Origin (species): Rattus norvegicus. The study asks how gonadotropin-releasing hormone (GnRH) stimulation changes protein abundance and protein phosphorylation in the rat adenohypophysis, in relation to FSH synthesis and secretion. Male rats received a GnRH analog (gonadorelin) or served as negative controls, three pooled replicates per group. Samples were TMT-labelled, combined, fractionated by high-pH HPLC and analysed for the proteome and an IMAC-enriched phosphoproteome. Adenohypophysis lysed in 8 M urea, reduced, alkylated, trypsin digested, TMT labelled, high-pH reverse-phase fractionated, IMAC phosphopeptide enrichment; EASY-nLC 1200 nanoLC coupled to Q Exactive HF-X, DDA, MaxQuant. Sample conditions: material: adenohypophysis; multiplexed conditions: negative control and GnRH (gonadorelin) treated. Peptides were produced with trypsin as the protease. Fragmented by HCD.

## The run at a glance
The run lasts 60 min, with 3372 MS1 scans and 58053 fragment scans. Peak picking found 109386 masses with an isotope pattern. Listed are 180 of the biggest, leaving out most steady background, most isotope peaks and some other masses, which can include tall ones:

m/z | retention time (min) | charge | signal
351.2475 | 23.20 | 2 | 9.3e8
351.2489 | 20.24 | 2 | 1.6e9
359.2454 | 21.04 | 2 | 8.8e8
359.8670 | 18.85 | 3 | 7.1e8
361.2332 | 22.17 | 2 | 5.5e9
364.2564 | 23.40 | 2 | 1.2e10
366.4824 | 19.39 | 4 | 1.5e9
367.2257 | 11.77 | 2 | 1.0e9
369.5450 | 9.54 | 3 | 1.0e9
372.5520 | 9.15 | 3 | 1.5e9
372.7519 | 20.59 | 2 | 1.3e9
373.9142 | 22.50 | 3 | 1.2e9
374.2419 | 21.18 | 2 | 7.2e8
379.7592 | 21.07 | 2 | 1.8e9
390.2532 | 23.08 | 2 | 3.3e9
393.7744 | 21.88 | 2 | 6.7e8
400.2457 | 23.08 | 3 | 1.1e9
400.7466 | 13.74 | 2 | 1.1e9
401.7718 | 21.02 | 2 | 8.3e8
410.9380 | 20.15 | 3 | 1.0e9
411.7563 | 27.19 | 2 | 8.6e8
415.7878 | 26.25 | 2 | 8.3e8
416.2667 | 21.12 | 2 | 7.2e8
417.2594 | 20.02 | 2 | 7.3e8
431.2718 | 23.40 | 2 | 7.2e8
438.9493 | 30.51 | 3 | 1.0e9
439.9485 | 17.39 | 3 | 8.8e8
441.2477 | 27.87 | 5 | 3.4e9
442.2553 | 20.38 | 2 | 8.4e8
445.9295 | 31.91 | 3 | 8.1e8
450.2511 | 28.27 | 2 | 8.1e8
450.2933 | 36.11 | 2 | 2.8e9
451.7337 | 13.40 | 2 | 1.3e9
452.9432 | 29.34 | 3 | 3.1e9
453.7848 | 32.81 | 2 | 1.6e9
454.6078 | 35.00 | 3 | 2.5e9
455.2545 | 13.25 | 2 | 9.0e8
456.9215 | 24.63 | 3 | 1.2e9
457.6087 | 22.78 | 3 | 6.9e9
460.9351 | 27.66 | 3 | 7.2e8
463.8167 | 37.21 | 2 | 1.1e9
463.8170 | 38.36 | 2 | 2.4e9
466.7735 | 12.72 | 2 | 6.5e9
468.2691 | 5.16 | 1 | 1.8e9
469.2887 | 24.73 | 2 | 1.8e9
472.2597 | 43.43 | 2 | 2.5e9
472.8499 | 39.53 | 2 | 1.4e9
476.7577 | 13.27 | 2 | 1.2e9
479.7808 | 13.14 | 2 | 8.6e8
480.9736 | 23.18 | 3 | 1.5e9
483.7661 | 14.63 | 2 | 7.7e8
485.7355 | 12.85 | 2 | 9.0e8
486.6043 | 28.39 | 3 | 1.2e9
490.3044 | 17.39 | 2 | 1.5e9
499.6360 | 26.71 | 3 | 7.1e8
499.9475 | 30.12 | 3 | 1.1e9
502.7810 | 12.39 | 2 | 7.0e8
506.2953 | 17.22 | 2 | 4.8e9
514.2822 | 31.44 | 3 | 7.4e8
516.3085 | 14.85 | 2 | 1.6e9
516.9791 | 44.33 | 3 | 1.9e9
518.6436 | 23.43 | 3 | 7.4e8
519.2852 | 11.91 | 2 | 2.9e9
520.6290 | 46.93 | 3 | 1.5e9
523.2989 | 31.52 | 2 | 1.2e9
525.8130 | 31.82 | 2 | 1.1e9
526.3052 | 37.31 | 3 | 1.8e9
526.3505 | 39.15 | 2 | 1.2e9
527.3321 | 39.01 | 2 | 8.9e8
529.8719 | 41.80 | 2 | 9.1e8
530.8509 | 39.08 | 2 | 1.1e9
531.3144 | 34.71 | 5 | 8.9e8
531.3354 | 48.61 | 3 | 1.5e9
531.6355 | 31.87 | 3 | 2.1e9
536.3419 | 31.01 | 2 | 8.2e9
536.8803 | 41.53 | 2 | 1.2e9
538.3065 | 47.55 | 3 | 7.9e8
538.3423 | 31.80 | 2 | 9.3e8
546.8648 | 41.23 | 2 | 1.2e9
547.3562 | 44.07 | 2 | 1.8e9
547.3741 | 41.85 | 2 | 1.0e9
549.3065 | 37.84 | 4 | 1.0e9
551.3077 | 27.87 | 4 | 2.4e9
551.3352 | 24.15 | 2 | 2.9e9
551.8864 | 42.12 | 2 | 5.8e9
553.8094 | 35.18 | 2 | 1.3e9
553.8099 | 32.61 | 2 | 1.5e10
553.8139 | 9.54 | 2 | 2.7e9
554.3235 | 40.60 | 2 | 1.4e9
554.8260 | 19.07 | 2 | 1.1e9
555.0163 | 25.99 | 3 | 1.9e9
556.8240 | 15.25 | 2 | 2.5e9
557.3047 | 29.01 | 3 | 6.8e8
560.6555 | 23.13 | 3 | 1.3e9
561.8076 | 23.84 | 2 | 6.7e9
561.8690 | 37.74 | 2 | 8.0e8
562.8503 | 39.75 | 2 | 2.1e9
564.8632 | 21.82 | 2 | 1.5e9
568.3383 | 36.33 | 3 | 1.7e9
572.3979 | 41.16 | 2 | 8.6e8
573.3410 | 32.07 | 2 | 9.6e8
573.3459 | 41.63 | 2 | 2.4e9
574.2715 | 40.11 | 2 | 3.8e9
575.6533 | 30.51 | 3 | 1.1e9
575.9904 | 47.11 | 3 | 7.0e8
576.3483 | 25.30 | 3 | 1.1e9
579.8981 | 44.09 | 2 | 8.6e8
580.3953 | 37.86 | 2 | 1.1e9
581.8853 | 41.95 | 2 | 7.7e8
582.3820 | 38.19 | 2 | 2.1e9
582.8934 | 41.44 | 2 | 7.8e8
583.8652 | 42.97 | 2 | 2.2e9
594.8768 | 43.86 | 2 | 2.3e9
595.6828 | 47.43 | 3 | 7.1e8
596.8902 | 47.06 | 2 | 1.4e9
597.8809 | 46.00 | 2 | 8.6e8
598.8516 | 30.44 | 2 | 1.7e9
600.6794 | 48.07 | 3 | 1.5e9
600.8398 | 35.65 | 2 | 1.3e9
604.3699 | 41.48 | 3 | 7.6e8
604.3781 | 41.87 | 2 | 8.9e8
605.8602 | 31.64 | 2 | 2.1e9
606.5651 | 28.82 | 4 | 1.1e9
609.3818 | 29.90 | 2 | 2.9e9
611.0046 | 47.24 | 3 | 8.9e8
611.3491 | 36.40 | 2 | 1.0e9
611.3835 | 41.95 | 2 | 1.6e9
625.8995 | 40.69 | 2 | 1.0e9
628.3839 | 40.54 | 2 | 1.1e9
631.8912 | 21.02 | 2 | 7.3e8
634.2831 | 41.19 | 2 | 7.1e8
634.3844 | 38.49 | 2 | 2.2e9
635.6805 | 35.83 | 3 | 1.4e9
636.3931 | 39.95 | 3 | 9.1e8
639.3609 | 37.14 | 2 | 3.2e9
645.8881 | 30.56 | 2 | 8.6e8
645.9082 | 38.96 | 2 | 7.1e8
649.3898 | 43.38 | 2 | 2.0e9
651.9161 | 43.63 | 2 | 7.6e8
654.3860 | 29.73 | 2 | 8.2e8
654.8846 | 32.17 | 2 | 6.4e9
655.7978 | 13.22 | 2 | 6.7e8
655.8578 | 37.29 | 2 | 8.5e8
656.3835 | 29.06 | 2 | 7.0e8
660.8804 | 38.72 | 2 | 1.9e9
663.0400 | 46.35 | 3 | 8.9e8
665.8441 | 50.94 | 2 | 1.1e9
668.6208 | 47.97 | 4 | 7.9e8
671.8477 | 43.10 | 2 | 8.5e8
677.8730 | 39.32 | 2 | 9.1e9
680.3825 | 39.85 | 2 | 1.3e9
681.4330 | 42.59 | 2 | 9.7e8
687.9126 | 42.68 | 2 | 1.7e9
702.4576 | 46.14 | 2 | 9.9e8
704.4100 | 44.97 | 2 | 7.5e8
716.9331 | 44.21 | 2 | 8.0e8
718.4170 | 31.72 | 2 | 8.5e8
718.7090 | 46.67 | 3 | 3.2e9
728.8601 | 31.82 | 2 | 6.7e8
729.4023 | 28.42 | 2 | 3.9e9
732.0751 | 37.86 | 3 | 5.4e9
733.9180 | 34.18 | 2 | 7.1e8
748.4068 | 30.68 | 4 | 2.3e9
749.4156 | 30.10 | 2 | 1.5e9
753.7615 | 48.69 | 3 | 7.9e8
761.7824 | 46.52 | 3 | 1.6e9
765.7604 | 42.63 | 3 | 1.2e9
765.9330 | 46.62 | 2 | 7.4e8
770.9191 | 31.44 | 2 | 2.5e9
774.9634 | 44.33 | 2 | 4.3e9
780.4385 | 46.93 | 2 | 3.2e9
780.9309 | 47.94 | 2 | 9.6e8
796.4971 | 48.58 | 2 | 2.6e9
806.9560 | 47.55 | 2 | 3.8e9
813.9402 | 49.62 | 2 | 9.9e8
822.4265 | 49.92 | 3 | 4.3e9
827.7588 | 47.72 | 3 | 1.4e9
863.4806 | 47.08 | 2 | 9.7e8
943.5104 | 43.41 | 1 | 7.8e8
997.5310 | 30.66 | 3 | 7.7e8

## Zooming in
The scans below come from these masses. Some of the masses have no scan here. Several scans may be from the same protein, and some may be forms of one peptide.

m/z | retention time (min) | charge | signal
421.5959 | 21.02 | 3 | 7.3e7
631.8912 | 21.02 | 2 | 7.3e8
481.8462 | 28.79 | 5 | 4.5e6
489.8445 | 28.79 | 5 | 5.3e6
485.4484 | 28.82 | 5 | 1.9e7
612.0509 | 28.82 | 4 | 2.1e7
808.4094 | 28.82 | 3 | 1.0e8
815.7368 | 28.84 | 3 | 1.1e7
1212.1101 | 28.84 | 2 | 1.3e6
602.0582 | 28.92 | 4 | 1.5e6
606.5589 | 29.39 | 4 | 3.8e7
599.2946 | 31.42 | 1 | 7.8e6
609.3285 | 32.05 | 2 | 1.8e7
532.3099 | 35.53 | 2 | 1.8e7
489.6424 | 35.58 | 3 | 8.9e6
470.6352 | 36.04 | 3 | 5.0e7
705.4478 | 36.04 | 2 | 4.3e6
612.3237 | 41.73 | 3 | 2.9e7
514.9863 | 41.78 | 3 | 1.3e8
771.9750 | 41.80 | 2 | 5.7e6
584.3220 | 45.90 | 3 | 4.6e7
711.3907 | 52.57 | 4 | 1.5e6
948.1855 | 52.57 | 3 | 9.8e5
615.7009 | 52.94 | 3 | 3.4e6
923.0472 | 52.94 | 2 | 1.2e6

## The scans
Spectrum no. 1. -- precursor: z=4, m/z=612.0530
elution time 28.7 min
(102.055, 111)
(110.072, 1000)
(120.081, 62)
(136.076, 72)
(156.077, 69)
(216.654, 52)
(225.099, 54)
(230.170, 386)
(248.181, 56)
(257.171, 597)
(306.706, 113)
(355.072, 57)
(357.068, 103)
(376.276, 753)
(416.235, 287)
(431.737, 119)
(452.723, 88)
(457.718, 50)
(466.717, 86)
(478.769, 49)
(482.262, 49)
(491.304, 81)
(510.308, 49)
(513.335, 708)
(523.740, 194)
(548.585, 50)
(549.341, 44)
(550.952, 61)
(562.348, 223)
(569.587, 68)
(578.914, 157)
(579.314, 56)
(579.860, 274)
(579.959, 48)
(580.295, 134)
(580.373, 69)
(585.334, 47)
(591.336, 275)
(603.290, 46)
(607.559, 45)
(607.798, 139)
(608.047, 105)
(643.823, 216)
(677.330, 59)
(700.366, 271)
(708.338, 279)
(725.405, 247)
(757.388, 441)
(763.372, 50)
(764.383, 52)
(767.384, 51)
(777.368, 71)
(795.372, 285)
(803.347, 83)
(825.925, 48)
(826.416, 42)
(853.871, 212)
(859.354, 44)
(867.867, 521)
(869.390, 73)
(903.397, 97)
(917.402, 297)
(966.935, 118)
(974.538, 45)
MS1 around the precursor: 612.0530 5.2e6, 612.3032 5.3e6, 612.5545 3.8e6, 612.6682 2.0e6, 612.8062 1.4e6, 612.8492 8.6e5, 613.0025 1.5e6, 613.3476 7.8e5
Interpreted peaks:
* 102.055 = immonium E
* 110.072 = immonium H
* 136.076 = immonium Y
* 225.099 = internal-SH
* 230.170 = cleaved tag
* 257.171 = y2 2+
* 306.706 = y3 2+
* 376.276 = y1
* 416.235 = b2
* 457.718 = b6-H2O 2+
* 466.717 = b6 2+
* 513.335 = y2
* 523.740 = b7 2+
* 550.952 = y11 3+
* 579.959 = y12 3+
* 607.798 = parent-NH3 4+
* 608.047 = parent-NH3 4+ isotope
* 643.823 = y8 2+
* 677.330 = y14 3+
* 700.366 = y9 2+
* 708.338 = b4
* 757.388 = y10 2+
* 777.368 = b5-H2O
* 795.372 = b5
* 859.354 = b12-NH3 2+
* 867.867 = b12 2+
* 917.402 = b13 2+
* 966.935 = b14 2+
Possible identities:
#1 [+229.1629]-ADYESHNLYTC[+57.0215]EVVHK[+229.1629] + a sodium ion in place of a proton (+21.982 Da) (site open): 0.90
From: LOC500183 protein (LOC500183, Q4KM66)

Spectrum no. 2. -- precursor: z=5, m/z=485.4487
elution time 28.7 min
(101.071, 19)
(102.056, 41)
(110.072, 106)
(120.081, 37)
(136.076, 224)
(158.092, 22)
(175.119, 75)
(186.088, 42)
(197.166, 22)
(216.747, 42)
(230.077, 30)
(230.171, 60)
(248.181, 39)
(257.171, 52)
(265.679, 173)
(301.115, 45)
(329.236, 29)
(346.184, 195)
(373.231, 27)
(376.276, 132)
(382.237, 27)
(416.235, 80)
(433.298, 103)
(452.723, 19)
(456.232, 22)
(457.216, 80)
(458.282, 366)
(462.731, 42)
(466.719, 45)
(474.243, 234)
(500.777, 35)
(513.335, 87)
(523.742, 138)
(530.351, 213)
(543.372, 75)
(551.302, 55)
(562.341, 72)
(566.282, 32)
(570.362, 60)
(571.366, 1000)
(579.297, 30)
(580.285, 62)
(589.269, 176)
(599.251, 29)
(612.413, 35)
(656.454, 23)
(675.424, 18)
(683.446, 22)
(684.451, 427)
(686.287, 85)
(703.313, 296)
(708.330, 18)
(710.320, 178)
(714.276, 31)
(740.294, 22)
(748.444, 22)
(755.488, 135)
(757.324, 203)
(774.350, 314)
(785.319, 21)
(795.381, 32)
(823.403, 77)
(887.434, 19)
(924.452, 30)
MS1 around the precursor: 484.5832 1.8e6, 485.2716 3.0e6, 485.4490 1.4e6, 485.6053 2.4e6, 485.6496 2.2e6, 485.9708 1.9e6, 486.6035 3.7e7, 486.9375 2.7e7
Compared with scan 1, this peptide measures about 21.98 Da lighter. The peaks in common include that scan's b2, b5, b6 2+, b7 2+, y1, y2 and y2 2+.
Interpreted peaks:
* 102.056 = immonium E
* 110.072 = immonium H
* 136.076 = immonium Y
* 230.171 = cleaved tag
* 257.171 = y2 2+
* 376.276 = y1
* 416.235 = b2
* 466.719 = b6 2+
* 500.777 = y6 2+
* 513.335 = y2
* 523.742 = b7 2+
* 551.302 = y7 2+
* 579.297 = b3
* 580.285 = b8 2+
* 795.381 = b5
Possible identities:
#1 [+229.1629]-ADYESHNLYTC[+57.0215]EVVHK[+229.1629]: 0.99
From: LOC500183 protein (LOC500183, Q4KM66)

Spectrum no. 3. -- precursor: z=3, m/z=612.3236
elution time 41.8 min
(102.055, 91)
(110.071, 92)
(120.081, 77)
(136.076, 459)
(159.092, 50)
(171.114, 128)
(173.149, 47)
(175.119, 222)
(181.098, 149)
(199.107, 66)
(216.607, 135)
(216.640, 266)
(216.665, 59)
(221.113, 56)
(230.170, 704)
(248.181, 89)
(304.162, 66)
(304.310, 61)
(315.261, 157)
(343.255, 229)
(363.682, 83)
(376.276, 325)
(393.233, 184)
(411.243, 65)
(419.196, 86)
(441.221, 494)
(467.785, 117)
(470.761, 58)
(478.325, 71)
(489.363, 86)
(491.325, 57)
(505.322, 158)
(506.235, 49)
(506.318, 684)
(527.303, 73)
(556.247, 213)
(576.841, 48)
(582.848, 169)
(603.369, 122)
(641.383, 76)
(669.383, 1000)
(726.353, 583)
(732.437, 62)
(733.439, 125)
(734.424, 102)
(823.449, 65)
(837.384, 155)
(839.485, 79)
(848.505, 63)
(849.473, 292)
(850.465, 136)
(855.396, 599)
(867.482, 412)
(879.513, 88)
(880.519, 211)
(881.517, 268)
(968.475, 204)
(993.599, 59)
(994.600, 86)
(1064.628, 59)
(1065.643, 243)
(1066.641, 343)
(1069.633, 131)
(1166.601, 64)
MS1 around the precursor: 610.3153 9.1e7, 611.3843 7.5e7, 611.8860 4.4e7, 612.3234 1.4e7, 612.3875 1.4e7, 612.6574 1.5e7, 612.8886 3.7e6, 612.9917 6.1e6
Interpreted peaks:
* 102.055 = immonium E
* 110.071 = immonium H
* 136.076 = immonium Y
* 171.114 = internal-GL
* 175.119 = y1
* 181.098 = internal-PT-H2O
* 199.107 = internal-PT
* 221.113 = y3 2+
* 230.170 = cleaved tag
* 304.162 = y2
* 363.682 = y6 2+
* 393.233 = b1
* 419.196 = y7-H2O 2+
* 441.221 = y3
* 478.325 = a2
* 506.318 = b2
* 556.247 = y4
* 641.383 = a3
* 669.383 = b3
* 726.353 = y6
* 837.384 = y7-H2O
* 839.485 = a5
* 849.473 = b5-H2O
* 855.396 = y7
* 867.482 = b5
* 968.475 = y8
Possible identities:
#1 [+229.1629]-YIYPTIEGLDHER: 0.99
From: NBAS subunit of NRZ tethering complex (Nbas, F1M0U5)

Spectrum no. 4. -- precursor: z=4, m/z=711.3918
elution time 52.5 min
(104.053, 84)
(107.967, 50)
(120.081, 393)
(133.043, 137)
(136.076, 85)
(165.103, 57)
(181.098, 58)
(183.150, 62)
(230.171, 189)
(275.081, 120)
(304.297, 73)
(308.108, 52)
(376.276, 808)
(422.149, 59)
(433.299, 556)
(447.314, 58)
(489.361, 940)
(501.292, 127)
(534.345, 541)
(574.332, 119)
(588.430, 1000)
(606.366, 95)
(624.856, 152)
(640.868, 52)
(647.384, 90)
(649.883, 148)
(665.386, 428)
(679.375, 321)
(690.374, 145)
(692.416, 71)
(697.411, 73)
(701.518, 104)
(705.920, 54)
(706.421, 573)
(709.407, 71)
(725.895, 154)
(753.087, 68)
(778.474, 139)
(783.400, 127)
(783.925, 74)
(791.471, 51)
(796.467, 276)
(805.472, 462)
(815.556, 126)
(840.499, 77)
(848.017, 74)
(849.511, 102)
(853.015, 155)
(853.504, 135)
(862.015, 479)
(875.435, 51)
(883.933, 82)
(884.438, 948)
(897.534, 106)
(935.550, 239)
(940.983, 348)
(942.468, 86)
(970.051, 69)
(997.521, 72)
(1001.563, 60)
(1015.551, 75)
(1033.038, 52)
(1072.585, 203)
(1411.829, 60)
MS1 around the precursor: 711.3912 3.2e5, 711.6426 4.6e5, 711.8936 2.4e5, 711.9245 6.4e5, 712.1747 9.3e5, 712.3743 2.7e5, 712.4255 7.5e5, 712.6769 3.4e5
Interpreted peaks:
* 104.053 = immonium M
* 133.043 = immonium C(cam)
* 230.171 = cleaved tag
* 376.276 = y1
* 433.299 = y2
* 534.345 = y3
* 574.332 = b6 2+
* 624.856 = b7 2+
* 647.384 = y4-H2O
* 665.386 = y4
* 690.374 = b8 2+
* 725.895 = b9 2+
* 778.474 = y5
* 783.400 = b10 2+
* 849.511 = y6
* 875.435 = b12-H2O 2+
* 884.438 = b12 2+
* 940.983 = b13 2+
* 997.521 = b14 2+
* 1033.038 = b15 2+
Possible identities:
#1 [+229.1629]-K[+229.1629]ADC[+57.0215]TITMADSDLLALMTGK[+229.1629]: 0.99
From: Sterol carrier protein 2 (Scp2, P11915)
Likely co-fragmented peptide: [+229.1629]-NEGNK[+229.1629]PLSLPTIFC[+57.0215]NIVLK[+229.1629], 4+, precursor 711.92. Ions: y2 489.361, y3 588.430, y4 701.518, y5 815.556, b9 1411.829

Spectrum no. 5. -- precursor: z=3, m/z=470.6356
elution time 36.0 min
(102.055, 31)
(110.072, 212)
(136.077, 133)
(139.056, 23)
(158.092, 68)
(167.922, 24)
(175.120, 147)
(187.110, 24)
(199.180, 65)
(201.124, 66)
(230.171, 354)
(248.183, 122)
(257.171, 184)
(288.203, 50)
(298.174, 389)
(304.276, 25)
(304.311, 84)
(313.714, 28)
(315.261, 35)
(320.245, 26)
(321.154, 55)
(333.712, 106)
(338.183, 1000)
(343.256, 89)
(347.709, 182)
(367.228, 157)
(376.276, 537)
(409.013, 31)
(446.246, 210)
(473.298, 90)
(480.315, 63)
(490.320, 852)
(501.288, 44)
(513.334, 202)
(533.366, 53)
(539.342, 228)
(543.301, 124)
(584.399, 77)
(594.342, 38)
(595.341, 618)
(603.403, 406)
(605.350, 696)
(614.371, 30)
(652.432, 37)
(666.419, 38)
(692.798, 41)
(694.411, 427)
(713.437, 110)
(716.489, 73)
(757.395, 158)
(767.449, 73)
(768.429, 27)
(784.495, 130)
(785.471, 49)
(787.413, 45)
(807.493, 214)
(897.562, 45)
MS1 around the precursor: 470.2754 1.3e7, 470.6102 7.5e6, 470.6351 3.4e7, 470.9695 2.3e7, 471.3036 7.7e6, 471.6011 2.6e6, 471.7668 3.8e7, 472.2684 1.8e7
Interpreted peaks:
* 110.072 = immonium H
* 230.171 = cleaved tag
* 298.174 = b3 2+
* 347.709 = b4 2+
* 367.228 = b1
* 376.276 = y1
* 473.298 = y2-NH3
* 480.315 = b2
* 490.320 = y2
* 513.334 = y7-H2O 2+
* 595.341 = b3
* 603.403 = y3
* 666.419 = a4
* 694.411 = b4
* 716.489 = y4
* 807.493 = b5
Possible identities:
#1 [+229.1629]-HIDVLINK[+229.1629]: 0.99
From: Sterol carrier protein 2 (Scp2, P11915)

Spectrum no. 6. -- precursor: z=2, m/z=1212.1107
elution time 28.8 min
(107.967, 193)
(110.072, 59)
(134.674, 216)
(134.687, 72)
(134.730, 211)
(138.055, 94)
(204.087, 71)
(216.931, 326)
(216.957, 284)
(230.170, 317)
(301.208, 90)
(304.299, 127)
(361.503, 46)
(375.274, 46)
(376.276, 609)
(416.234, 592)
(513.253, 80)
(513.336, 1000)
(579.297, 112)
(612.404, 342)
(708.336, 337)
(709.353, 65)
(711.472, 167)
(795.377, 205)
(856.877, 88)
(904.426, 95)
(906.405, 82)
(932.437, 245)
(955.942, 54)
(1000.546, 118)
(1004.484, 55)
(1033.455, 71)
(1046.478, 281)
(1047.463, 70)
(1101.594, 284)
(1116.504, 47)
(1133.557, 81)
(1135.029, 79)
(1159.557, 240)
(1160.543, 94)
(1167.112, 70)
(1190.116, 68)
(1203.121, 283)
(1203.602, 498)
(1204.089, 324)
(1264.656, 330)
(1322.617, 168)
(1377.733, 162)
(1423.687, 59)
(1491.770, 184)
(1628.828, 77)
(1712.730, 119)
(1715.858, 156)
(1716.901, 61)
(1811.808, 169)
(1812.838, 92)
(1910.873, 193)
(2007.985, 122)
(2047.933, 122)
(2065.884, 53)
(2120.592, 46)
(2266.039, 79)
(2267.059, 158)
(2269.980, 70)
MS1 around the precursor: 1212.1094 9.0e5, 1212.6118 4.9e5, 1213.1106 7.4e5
The same neutral mass as scan 2, at another charge and at about the same time. Shared peaks include that scan's b2, b3, b5, y1 and y2.
Interpreted peaks:
* 110.072 = immonium H
* 230.170 = cleaved tag
* 301.208 = b1
* 376.276 = y1
* 416.234 = b2
* 513.336 = y2
* 579.297 = b3
* 612.404 = y3
* 708.336 = b4
* 711.472 = y4
* 795.377 = b5
* 856.877 = b12 2+
* 906.405 = b13 2+
* 932.437 = b6
* 955.942 = b14 2+
* 1000.546 = y6
* 1004.484 = y14 2+
* 1046.478 = b7
* 1101.594 = y7
* 1159.557 = b8
* 1203.121 = parent-H2O 2+
* 1203.602 = parent-NH3 2+
* 1264.656 = y8
* 1322.617 = b9
* 1377.733 = y9
* 1423.687 = b10
* 1491.770 = y10
* 1628.828 = y11
* 1712.730 = b12
* 1715.858 = y12
* 1811.808 = b13
* 1910.873 = b14
* 2007.985 = y14
* 2047.933 = b15
Possible identities:
#1 [+229.1629]-ADYESHNLYTC[+57.0215]EVVHK[+229.1629]: 0.99
From: LOC500183 protein (LOC500183, Q4KM66)

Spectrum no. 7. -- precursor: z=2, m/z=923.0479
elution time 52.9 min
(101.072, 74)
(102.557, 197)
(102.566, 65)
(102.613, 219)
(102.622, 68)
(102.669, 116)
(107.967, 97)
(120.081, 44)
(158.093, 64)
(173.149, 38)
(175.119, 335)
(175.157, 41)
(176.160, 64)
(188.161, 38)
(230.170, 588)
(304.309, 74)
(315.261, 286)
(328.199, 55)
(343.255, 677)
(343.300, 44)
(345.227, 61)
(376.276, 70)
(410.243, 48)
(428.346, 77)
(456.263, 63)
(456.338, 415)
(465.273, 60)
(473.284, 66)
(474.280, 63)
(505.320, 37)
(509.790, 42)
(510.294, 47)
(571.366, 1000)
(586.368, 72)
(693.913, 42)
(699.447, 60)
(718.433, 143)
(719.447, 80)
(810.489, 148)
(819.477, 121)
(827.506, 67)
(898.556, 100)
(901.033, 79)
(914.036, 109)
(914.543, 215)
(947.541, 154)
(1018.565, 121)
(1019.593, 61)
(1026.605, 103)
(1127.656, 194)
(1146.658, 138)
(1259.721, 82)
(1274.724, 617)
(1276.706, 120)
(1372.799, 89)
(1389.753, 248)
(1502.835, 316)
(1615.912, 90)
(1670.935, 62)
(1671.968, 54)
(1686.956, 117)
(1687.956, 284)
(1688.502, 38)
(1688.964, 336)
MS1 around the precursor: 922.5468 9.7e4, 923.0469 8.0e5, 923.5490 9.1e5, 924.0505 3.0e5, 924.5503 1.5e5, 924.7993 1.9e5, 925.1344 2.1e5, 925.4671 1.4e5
Interpreted peaks:
* 101.072 = immonium Q
* 120.081 = immonium F
* 158.093 = y1-NH3
* 175.119 = y1
* 230.170 = cleaved tag
* 315.261 = a1
* 328.199 = y3-NH3
* 343.255 = b1
* 345.227 = y3
* 428.346 = a2
* 456.263 = y4-NH3
* 456.338 = b2
* 473.284 = y4
* 571.366 = b3
* 586.368 = y5
* 699.447 = y6
* 718.433 = b4
* 810.489 = y7-NH3
* 819.477 = b5
* 827.506 = y7
* 898.556 = y8
* 914.036 = parent-H2O 2+
* 914.543 = parent-NH3 2+
* 947.541 = b6
* 1018.565 = b7
* 1026.605 = y9
* 1127.656 = y10
* 1259.721 = b9
* 1274.724 = y11
* 1372.799 = b10
* 1389.753 = y12
* 1502.835 = y13
Possible identities:
#1 [+229.1629]-LLDFTQAQLLQGLR: 0.99
From: NBAS subunit of NRZ tethering complex (Nbas, F1M0U5)

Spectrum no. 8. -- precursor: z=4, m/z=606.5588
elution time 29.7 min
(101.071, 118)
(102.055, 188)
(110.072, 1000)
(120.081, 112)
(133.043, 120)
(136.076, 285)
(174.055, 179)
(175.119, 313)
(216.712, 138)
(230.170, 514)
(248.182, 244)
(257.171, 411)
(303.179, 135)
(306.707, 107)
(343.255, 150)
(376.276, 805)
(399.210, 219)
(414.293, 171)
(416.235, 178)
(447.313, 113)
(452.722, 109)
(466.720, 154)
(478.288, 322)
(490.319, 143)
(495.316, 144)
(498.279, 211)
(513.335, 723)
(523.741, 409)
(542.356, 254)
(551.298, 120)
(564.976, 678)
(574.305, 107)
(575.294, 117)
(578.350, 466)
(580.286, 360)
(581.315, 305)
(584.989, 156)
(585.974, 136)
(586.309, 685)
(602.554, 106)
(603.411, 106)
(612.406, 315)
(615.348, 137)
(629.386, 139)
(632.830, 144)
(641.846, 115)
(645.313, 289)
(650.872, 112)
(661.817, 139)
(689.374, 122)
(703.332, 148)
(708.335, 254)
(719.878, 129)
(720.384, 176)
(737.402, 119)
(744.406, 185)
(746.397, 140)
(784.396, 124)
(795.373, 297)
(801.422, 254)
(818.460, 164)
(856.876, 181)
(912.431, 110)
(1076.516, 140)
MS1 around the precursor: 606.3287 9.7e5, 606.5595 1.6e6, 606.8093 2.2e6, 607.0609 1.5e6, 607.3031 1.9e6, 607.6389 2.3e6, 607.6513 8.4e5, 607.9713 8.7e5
The same neutral mass as scan 6, in a different charge state. The peaks in common include scan 6's b2, b4, b5, b12 2+, y1, y2 and y3.
Interpreted peaks:
* 102.055 = immonium E
* 110.072 = immonium H
* 133.043 = immonium C(cam)
* 136.076 = immonium Y
* 230.170 = cleaved tag
* 257.171 = y2 2+
* 306.707 = y3 2+
* 376.276 = y1
* 416.235 = b2
* 466.720 = b6 2+
* 513.335 = y2
* 523.741 = b7 2+
* 551.298 = y7 2+
* 580.286 = b8 2+
* 612.406 = y3
* 632.830 = y8 2+
* 661.817 = b9 2+
* 689.374 = y9 2+
* 703.332 = b10-H2O 2+
* 708.335 = b4
* 746.397 = y10 2+
* 795.373 = b5
* 856.876 = b12 2+
Possible identities:
#1 [+229.1629]-ADYESHNLYTC[+57.0215]EVVHK[+229.1629]: 0.99
From: LOC500183 protein (LOC500183, Q4KM66)

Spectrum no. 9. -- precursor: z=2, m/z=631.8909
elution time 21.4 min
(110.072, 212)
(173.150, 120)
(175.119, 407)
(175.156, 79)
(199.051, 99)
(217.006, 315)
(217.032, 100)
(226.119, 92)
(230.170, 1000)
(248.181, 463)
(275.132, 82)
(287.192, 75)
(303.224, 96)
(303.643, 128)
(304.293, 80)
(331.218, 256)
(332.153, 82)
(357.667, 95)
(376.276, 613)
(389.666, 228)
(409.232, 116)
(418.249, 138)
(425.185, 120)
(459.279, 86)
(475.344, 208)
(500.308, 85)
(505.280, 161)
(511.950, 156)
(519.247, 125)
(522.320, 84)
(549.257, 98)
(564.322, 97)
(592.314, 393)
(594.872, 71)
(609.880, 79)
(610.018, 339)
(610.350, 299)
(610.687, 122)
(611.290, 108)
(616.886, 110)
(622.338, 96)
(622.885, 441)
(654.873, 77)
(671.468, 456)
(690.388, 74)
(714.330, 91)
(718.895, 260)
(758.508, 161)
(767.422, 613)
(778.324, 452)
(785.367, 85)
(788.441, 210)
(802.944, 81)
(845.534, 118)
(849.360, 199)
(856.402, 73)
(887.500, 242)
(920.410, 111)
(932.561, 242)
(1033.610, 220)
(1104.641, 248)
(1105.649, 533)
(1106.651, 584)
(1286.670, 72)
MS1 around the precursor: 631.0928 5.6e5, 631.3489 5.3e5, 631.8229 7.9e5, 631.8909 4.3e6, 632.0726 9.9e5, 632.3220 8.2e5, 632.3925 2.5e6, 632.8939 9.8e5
Interpreted peaks:
* 230.170 = cleaved tag
* 303.224 = a1
* 331.218 = b1
* 376.276 = y1
* 418.249 = b2
* 475.344 = y2
* 505.280 = b3
* 564.322 = a4
* 592.314 = b4
* 622.885 = parent-H2O 2+
* 671.468 = y4
* 758.508 = y5
* 788.441 = b6
* 845.534 = y6
* 887.500 = b7
* 932.561 = y7
Possible identities:
#1 [+229.1629]-TSSSPVVK[+229.1629]: 0.99
From: LOC500183 protein (LOC500183, Q4KM66)

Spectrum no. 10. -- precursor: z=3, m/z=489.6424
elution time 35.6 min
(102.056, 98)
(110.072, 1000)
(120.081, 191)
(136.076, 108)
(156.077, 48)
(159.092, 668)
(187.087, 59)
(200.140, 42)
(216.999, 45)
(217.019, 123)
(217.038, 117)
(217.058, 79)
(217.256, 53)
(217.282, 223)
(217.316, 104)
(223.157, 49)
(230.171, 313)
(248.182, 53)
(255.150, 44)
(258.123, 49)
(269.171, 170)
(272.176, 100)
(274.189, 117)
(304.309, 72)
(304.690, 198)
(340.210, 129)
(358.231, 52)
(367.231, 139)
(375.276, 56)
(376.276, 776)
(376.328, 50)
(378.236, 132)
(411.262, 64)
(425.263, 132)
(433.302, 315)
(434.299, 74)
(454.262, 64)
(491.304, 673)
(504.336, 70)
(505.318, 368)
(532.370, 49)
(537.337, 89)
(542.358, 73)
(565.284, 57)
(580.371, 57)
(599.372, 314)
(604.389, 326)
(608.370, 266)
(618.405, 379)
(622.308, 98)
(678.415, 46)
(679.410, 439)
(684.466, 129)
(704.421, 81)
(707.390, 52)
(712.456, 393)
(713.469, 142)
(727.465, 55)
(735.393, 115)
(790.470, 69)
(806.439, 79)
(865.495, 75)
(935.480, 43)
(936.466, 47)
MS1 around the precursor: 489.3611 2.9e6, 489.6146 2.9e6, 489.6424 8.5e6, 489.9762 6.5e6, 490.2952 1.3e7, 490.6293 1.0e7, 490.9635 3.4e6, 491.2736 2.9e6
Interpreted peaks:
* 102.056 = immonium E
* 110.072 = immonium H
* 230.171 = cleaved tag
* 358.231 = b1
* 376.276 = y1
* 378.236 = y4 2+
* 425.263 = b6 2+
* 505.318 = y2
* 542.358 = b3
* 599.372 = b4
* 618.405 = y3
* 684.466 = a5
* 712.456 = b5
Possible identities:
#1 [+229.1629]-QLAGLHLEK[+229.1629]: 0.99
From: Selenoprotein N (Selenon, F1LTZ2)
Likely co-fragmented peptide: [+229.1629]-HLGAAWIDK[+229.1629], 3+, precursor 490.30. Ions: y2 491.304, b3 537.337, y3 604.389, b4 608.370, b5 679.410, y4 790.470, b6 865.495

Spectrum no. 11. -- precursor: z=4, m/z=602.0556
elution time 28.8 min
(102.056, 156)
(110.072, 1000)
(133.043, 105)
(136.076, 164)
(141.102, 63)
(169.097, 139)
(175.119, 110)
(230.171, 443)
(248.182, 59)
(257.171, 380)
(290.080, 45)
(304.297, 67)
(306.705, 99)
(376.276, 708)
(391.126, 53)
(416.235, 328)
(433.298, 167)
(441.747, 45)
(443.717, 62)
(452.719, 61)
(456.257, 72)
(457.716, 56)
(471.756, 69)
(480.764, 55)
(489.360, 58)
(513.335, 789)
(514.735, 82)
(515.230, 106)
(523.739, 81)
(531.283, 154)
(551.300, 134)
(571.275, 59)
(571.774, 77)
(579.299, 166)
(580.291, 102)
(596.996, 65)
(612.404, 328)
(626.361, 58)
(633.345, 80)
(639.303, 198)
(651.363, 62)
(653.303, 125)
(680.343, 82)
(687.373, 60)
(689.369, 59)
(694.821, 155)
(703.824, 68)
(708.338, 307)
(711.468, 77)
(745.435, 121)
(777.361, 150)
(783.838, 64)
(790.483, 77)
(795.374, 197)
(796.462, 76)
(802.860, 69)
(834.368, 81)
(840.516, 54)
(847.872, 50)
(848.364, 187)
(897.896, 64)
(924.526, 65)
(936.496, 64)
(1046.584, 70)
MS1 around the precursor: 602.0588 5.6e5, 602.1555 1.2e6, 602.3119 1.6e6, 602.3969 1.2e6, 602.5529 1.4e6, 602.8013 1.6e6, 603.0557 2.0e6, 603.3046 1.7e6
Interpreted peaks: nothing assigned
Possible identities: unknown

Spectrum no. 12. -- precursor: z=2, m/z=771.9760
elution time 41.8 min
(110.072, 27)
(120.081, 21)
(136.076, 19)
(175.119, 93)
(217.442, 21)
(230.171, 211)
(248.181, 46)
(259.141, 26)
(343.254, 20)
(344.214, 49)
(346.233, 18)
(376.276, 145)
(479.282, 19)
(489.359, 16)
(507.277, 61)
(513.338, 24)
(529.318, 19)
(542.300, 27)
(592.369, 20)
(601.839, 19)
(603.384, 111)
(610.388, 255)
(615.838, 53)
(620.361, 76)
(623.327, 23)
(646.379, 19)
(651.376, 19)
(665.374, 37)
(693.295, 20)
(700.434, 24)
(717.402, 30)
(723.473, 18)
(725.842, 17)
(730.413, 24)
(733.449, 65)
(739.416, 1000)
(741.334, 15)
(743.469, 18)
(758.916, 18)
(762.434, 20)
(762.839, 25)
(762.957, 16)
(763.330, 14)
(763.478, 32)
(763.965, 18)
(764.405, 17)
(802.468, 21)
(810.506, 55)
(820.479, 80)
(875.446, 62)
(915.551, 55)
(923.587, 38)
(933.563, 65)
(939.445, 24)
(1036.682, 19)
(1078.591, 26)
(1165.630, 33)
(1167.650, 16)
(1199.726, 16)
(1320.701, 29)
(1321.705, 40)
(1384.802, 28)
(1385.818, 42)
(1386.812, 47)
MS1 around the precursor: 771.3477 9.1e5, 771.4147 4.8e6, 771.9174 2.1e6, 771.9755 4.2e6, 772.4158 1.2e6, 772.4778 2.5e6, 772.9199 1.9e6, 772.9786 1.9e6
Interpreted peaks:
* 110.072 = immonium H
* 136.076 = immonium Y
* 230.171 = cleaved tag
* 344.214 = b1
* 376.276 = y1
* 479.282 = a2
* 507.277 = b2
* 513.338 = y2
* 592.369 = a3
* 610.388 = y3
* 620.361 = b3
* 723.473 = y4
* 733.449 = b4
* 802.468 = b5-H2O
* 810.506 = y5
* 820.479 = b5
* 915.551 = b6-H2O
* 923.587 = y6
* 933.563 = b6
* 1036.682 = y7
Possible identities:
#1 [+229.1629]-NYLLSLPHK[+229.1629]: 0.99
From: Mitogen-activated protein kinase 1 (Mapk1, P63086)
Likely co-fragmented peptide: [+229.1629]-M[+15.9949]SFVNDLTITR, 2+, precursor 771.42. Ions: y1 175.119, y5 603.384, b6 939.445, y9 1078.591, y10 1165.630

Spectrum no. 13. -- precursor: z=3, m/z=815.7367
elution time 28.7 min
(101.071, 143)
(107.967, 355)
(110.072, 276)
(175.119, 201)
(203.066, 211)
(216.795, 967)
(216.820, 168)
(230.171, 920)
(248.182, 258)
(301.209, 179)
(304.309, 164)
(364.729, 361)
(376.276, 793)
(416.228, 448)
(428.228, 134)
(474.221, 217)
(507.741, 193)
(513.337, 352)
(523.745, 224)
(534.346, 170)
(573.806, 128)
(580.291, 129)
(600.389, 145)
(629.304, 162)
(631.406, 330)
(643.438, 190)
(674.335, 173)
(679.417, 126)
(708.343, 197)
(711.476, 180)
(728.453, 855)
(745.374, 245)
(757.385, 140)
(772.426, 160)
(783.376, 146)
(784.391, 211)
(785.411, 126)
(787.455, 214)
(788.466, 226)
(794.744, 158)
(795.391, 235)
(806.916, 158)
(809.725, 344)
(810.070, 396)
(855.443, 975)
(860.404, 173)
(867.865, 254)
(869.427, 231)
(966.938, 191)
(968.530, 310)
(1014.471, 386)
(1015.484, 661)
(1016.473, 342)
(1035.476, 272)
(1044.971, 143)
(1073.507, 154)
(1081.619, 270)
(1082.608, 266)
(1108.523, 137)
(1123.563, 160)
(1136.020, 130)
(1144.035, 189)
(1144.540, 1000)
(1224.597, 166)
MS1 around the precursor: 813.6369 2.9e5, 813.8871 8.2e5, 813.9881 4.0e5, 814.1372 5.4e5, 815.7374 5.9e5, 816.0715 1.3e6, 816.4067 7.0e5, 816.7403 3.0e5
Same neutral mass as scan 1, at another charge and at about the same time. Shared peaks include that scan's b2, b4, b7 2+, b12 2+, b14 2+, y1, y2 and y10 2+.
Interpreted peaks:
* 110.072 = immonium H
* 230.171 = cleaved tag
* 301.209 = b1
* 376.276 = y1
* 416.228 = b2
* 513.337 = y2
* 523.745 = b7 2+
* 580.291 = b8 2+
* 708.343 = b4
* 711.476 = y4
* 757.385 = y10 2+
* 809.725 = parent-H2O 3+
* 810.070 = parent-NH3 3+
* 867.865 = b12 2+
* 869.427 = y12 2+
* 966.938 = b14 2+
* 1015.484 = y14 2+
* 1035.476 = b15 2+
* 1123.563 = y7
Possible identities:
#1 [+229.1629]-ADYESHNLYTC[+57.0215]EVVHK[+229.1629] and a sodium ion in place of a proton (+21.982 Da), position not fixed by the fragments: 0.90
From: LOC500183 protein (LOC500183, Q4KM66)

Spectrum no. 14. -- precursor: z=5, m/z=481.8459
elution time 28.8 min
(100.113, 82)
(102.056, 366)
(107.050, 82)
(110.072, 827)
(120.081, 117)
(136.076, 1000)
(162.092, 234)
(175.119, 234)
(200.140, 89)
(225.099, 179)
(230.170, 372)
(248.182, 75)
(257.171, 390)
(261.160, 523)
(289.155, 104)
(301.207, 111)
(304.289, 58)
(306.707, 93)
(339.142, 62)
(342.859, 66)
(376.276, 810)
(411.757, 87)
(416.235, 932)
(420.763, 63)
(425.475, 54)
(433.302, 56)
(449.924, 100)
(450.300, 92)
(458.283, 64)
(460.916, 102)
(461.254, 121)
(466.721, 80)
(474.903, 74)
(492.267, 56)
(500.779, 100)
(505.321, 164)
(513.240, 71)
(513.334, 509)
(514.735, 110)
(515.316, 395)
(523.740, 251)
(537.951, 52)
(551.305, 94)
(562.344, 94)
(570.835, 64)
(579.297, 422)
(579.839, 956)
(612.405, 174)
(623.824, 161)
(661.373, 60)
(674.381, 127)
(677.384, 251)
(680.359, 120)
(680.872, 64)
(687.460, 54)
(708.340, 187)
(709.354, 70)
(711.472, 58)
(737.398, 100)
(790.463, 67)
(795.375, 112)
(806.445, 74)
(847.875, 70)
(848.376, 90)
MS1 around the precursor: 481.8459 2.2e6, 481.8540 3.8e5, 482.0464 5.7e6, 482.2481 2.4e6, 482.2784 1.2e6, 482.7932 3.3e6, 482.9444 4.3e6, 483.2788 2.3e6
Against scan 8, this peptide measures about 18.01 Da lighter. The peaks in common include scan 8's b5, b6 2+, b7 2+, y1, y2, y2 2+, y3 and y3 2+. Shifted by that mass, divided by the ion's charge: that scan's b12 2+ to 847.875, y8 2+ to 623.824, y9 2+ to 680.359, y10 2+ to 737.398.
Interpreted peaks:
* 102.056 = immonium E
* 110.072 = immonium H
* 136.076 = immonium Y
* 225.099 = internal-SH
* 230.170 = cleaved tag
* 257.171 = y2 2+
* 301.207 = b1
* 306.707 = y3 2+
* 339.142 = internal-SHN
* 376.276 = y1
* 411.757 = y5-H2O 2+
* 416.235 = b2
* 420.763 = y5 2+
* 466.721 = b6 2+
* 492.267 = y6-NH3 2+
* 500.779 = y6 2+
* 513.334 = y2
* 514.735 = b7-H2O 2+
* 523.740 = b7 2+
* 551.305 = a3
* 579.297 = b3
* 612.405 = y3
* 623.824 = y8 2+
* 680.359 = y9 2+
* 708.340 = b4
* 711.472 = y4
* 737.398 = y10 2+
* 795.375 = b5
* 847.875 = b12 2+
* 848.376 = b12 2+ isotope
Possible identities:
#1 [+229.1629]-ADYESHNLYT[-18.0106]C[+57.0215]EVVHK[+229.1629]: 0.75
#2 [+229.1629]-ADYESHNLYTC[+57.0215]E[-18.0106]VVHK[+229.1629]: 0.10
These differ only in where the modification sits.
From: LOC500183 protein (LOC500183, Q4KM66)

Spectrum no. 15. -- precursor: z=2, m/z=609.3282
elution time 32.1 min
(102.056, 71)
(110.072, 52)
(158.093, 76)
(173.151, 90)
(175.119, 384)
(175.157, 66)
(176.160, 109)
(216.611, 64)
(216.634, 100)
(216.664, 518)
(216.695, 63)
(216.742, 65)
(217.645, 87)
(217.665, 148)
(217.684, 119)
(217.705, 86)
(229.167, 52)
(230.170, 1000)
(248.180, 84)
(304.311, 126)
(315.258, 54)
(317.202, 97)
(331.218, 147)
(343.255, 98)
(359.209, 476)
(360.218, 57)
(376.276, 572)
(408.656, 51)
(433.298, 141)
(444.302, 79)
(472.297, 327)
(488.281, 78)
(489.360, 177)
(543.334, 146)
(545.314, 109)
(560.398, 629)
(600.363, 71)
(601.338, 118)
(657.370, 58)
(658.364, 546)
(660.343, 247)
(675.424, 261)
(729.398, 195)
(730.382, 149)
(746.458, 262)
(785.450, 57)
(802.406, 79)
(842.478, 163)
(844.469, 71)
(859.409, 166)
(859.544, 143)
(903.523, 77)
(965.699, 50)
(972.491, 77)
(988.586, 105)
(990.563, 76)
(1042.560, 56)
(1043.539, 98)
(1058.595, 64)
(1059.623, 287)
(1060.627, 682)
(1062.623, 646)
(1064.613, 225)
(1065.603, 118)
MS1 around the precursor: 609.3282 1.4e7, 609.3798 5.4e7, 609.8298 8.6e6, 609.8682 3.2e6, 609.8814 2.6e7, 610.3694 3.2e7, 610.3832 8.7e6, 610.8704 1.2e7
Interpreted peaks:
* 102.056 = immonium E
* 158.093 = y1-NH3
* 175.119 = y1
* 230.170 = cleaved tag
* 488.281 = y4
* 601.338 = b3
* 730.382 = b4
* 802.406 = y7
* 859.409 = b5
* 972.491 = b6
* 1043.539 = b7
Possible identities:
#1 [+229.1629]-WNAEELAR: 0.90
From: NBAS subunit of NRZ tethering complex (Nbas, F1M0U5)

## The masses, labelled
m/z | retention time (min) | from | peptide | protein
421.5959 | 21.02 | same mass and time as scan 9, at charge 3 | [+229.1629]-TSSSPVVK[+229.1629] | LOC500183 protein (Q4KM66)
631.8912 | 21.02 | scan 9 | [+229.1629]-TSSSPVVK[+229.1629] | LOC500183 protein (Q4KM66)
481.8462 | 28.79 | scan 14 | [+229.1629]-ADYESHNLYT[-18.0106]C[+57.0215]EVVHK[+229.1629] (site uncertain) | LOC500183 protein (Q4KM66)
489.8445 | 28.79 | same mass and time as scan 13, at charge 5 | [+229.1629]-ADYESHNLYTC[+57.0215]EVVHK[+229.1629], carrying a sodium ion in place of a proton (+21.982 Da) at an undetermined site | LOC500183 protein (Q4KM66)
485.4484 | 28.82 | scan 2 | [+229.1629]-ADYESHNLYTC[+57.0215]EVVHK[+229.1629] | LOC500183 protein (Q4KM66)
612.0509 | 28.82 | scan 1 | [+229.1629]-ADYESHNLYTC[+57.0215]EVVHK[+229.1629], carrying a sodium ion in place of a proton (+21.982 Da) at an undetermined site | LOC500183 protein (Q4KM66)
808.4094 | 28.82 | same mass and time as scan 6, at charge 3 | [+229.1629]-ADYESHNLYTC[+57.0215]EVVHK[+229.1629] | LOC500183 protein (Q4KM66)
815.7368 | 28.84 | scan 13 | [+229.1629]-ADYESHNLYTC[+57.0215]EVVHK[+229.1629], carrying a sodium ion in place of a proton (+21.982 Da) at an undetermined site | LOC500183 protein (Q4KM66)
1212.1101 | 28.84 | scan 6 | [+229.1629]-ADYESHNLYTC[+57.0215]EVVHK[+229.1629] | LOC500183 protein (Q4KM66)
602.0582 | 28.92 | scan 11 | unknown | -
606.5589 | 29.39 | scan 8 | [+229.1629]-ADYESHNLYTC[+57.0215]EVVHK[+229.1629] | LOC500183 protein (Q4KM66)
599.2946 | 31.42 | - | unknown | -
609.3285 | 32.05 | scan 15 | [+229.1629]-WNAEELAR | Nbas
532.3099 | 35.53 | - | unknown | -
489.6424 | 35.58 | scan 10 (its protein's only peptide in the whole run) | [+229.1629]-QLAGLHLEK[+229.1629] | Selenon (rests on one peptide)
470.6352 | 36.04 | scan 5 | [+229.1629]-HIDVLINK[+229.1629] | Scp2
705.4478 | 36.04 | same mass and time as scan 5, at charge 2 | [+229.1629]-HIDVLINK[+229.1629] | Scp2
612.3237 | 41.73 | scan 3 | [+229.1629]-YIYPTIEGLDHER | Nbas
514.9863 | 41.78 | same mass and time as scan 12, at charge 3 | [+229.1629]-NYLLSLPHK[+229.1629] | Mapk1
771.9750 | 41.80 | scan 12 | [+229.1629]-NYLLSLPHK[+229.1629] | Mapk1
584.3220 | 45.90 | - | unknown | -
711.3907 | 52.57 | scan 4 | [+229.1629]-K[+229.1629]ADC[+57.0215]TITMADSDLLALMTGK[+229.1629] | Scp2
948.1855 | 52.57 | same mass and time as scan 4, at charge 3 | [+229.1629]-K[+229.1629]ADC[+57.0215]TITMADSDLLALMTGK[+229.1629] | Scp2
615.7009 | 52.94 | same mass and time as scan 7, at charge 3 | [+229.1629]-LLDFTQAQLLQGLR | Nbas
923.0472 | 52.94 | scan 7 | [+229.1629]-LLDFTQAQLLQGLR | Nbas

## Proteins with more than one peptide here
- Scans 1, 2, 6, 8, 9, 13 and 14: 2 peptides of LOC500183 protein (LOC500183, Q4KM66). These scans cover residues 204-227 of its 234 residues.
- Scans 3, 7 and 15: 3 peptides of NBAS subunit of NRZ tethering complex (Nbas, F1M0U5). These scans cover residues 1661-1674, 1768-1780 and 2347-2354 of its 2393 residues.
- Scans 4 and 5: 2 peptides of Sterol carrier protein 2 (Scp2, P11915). These scans cover residues 143-150 and 492-511 of its 547 residues.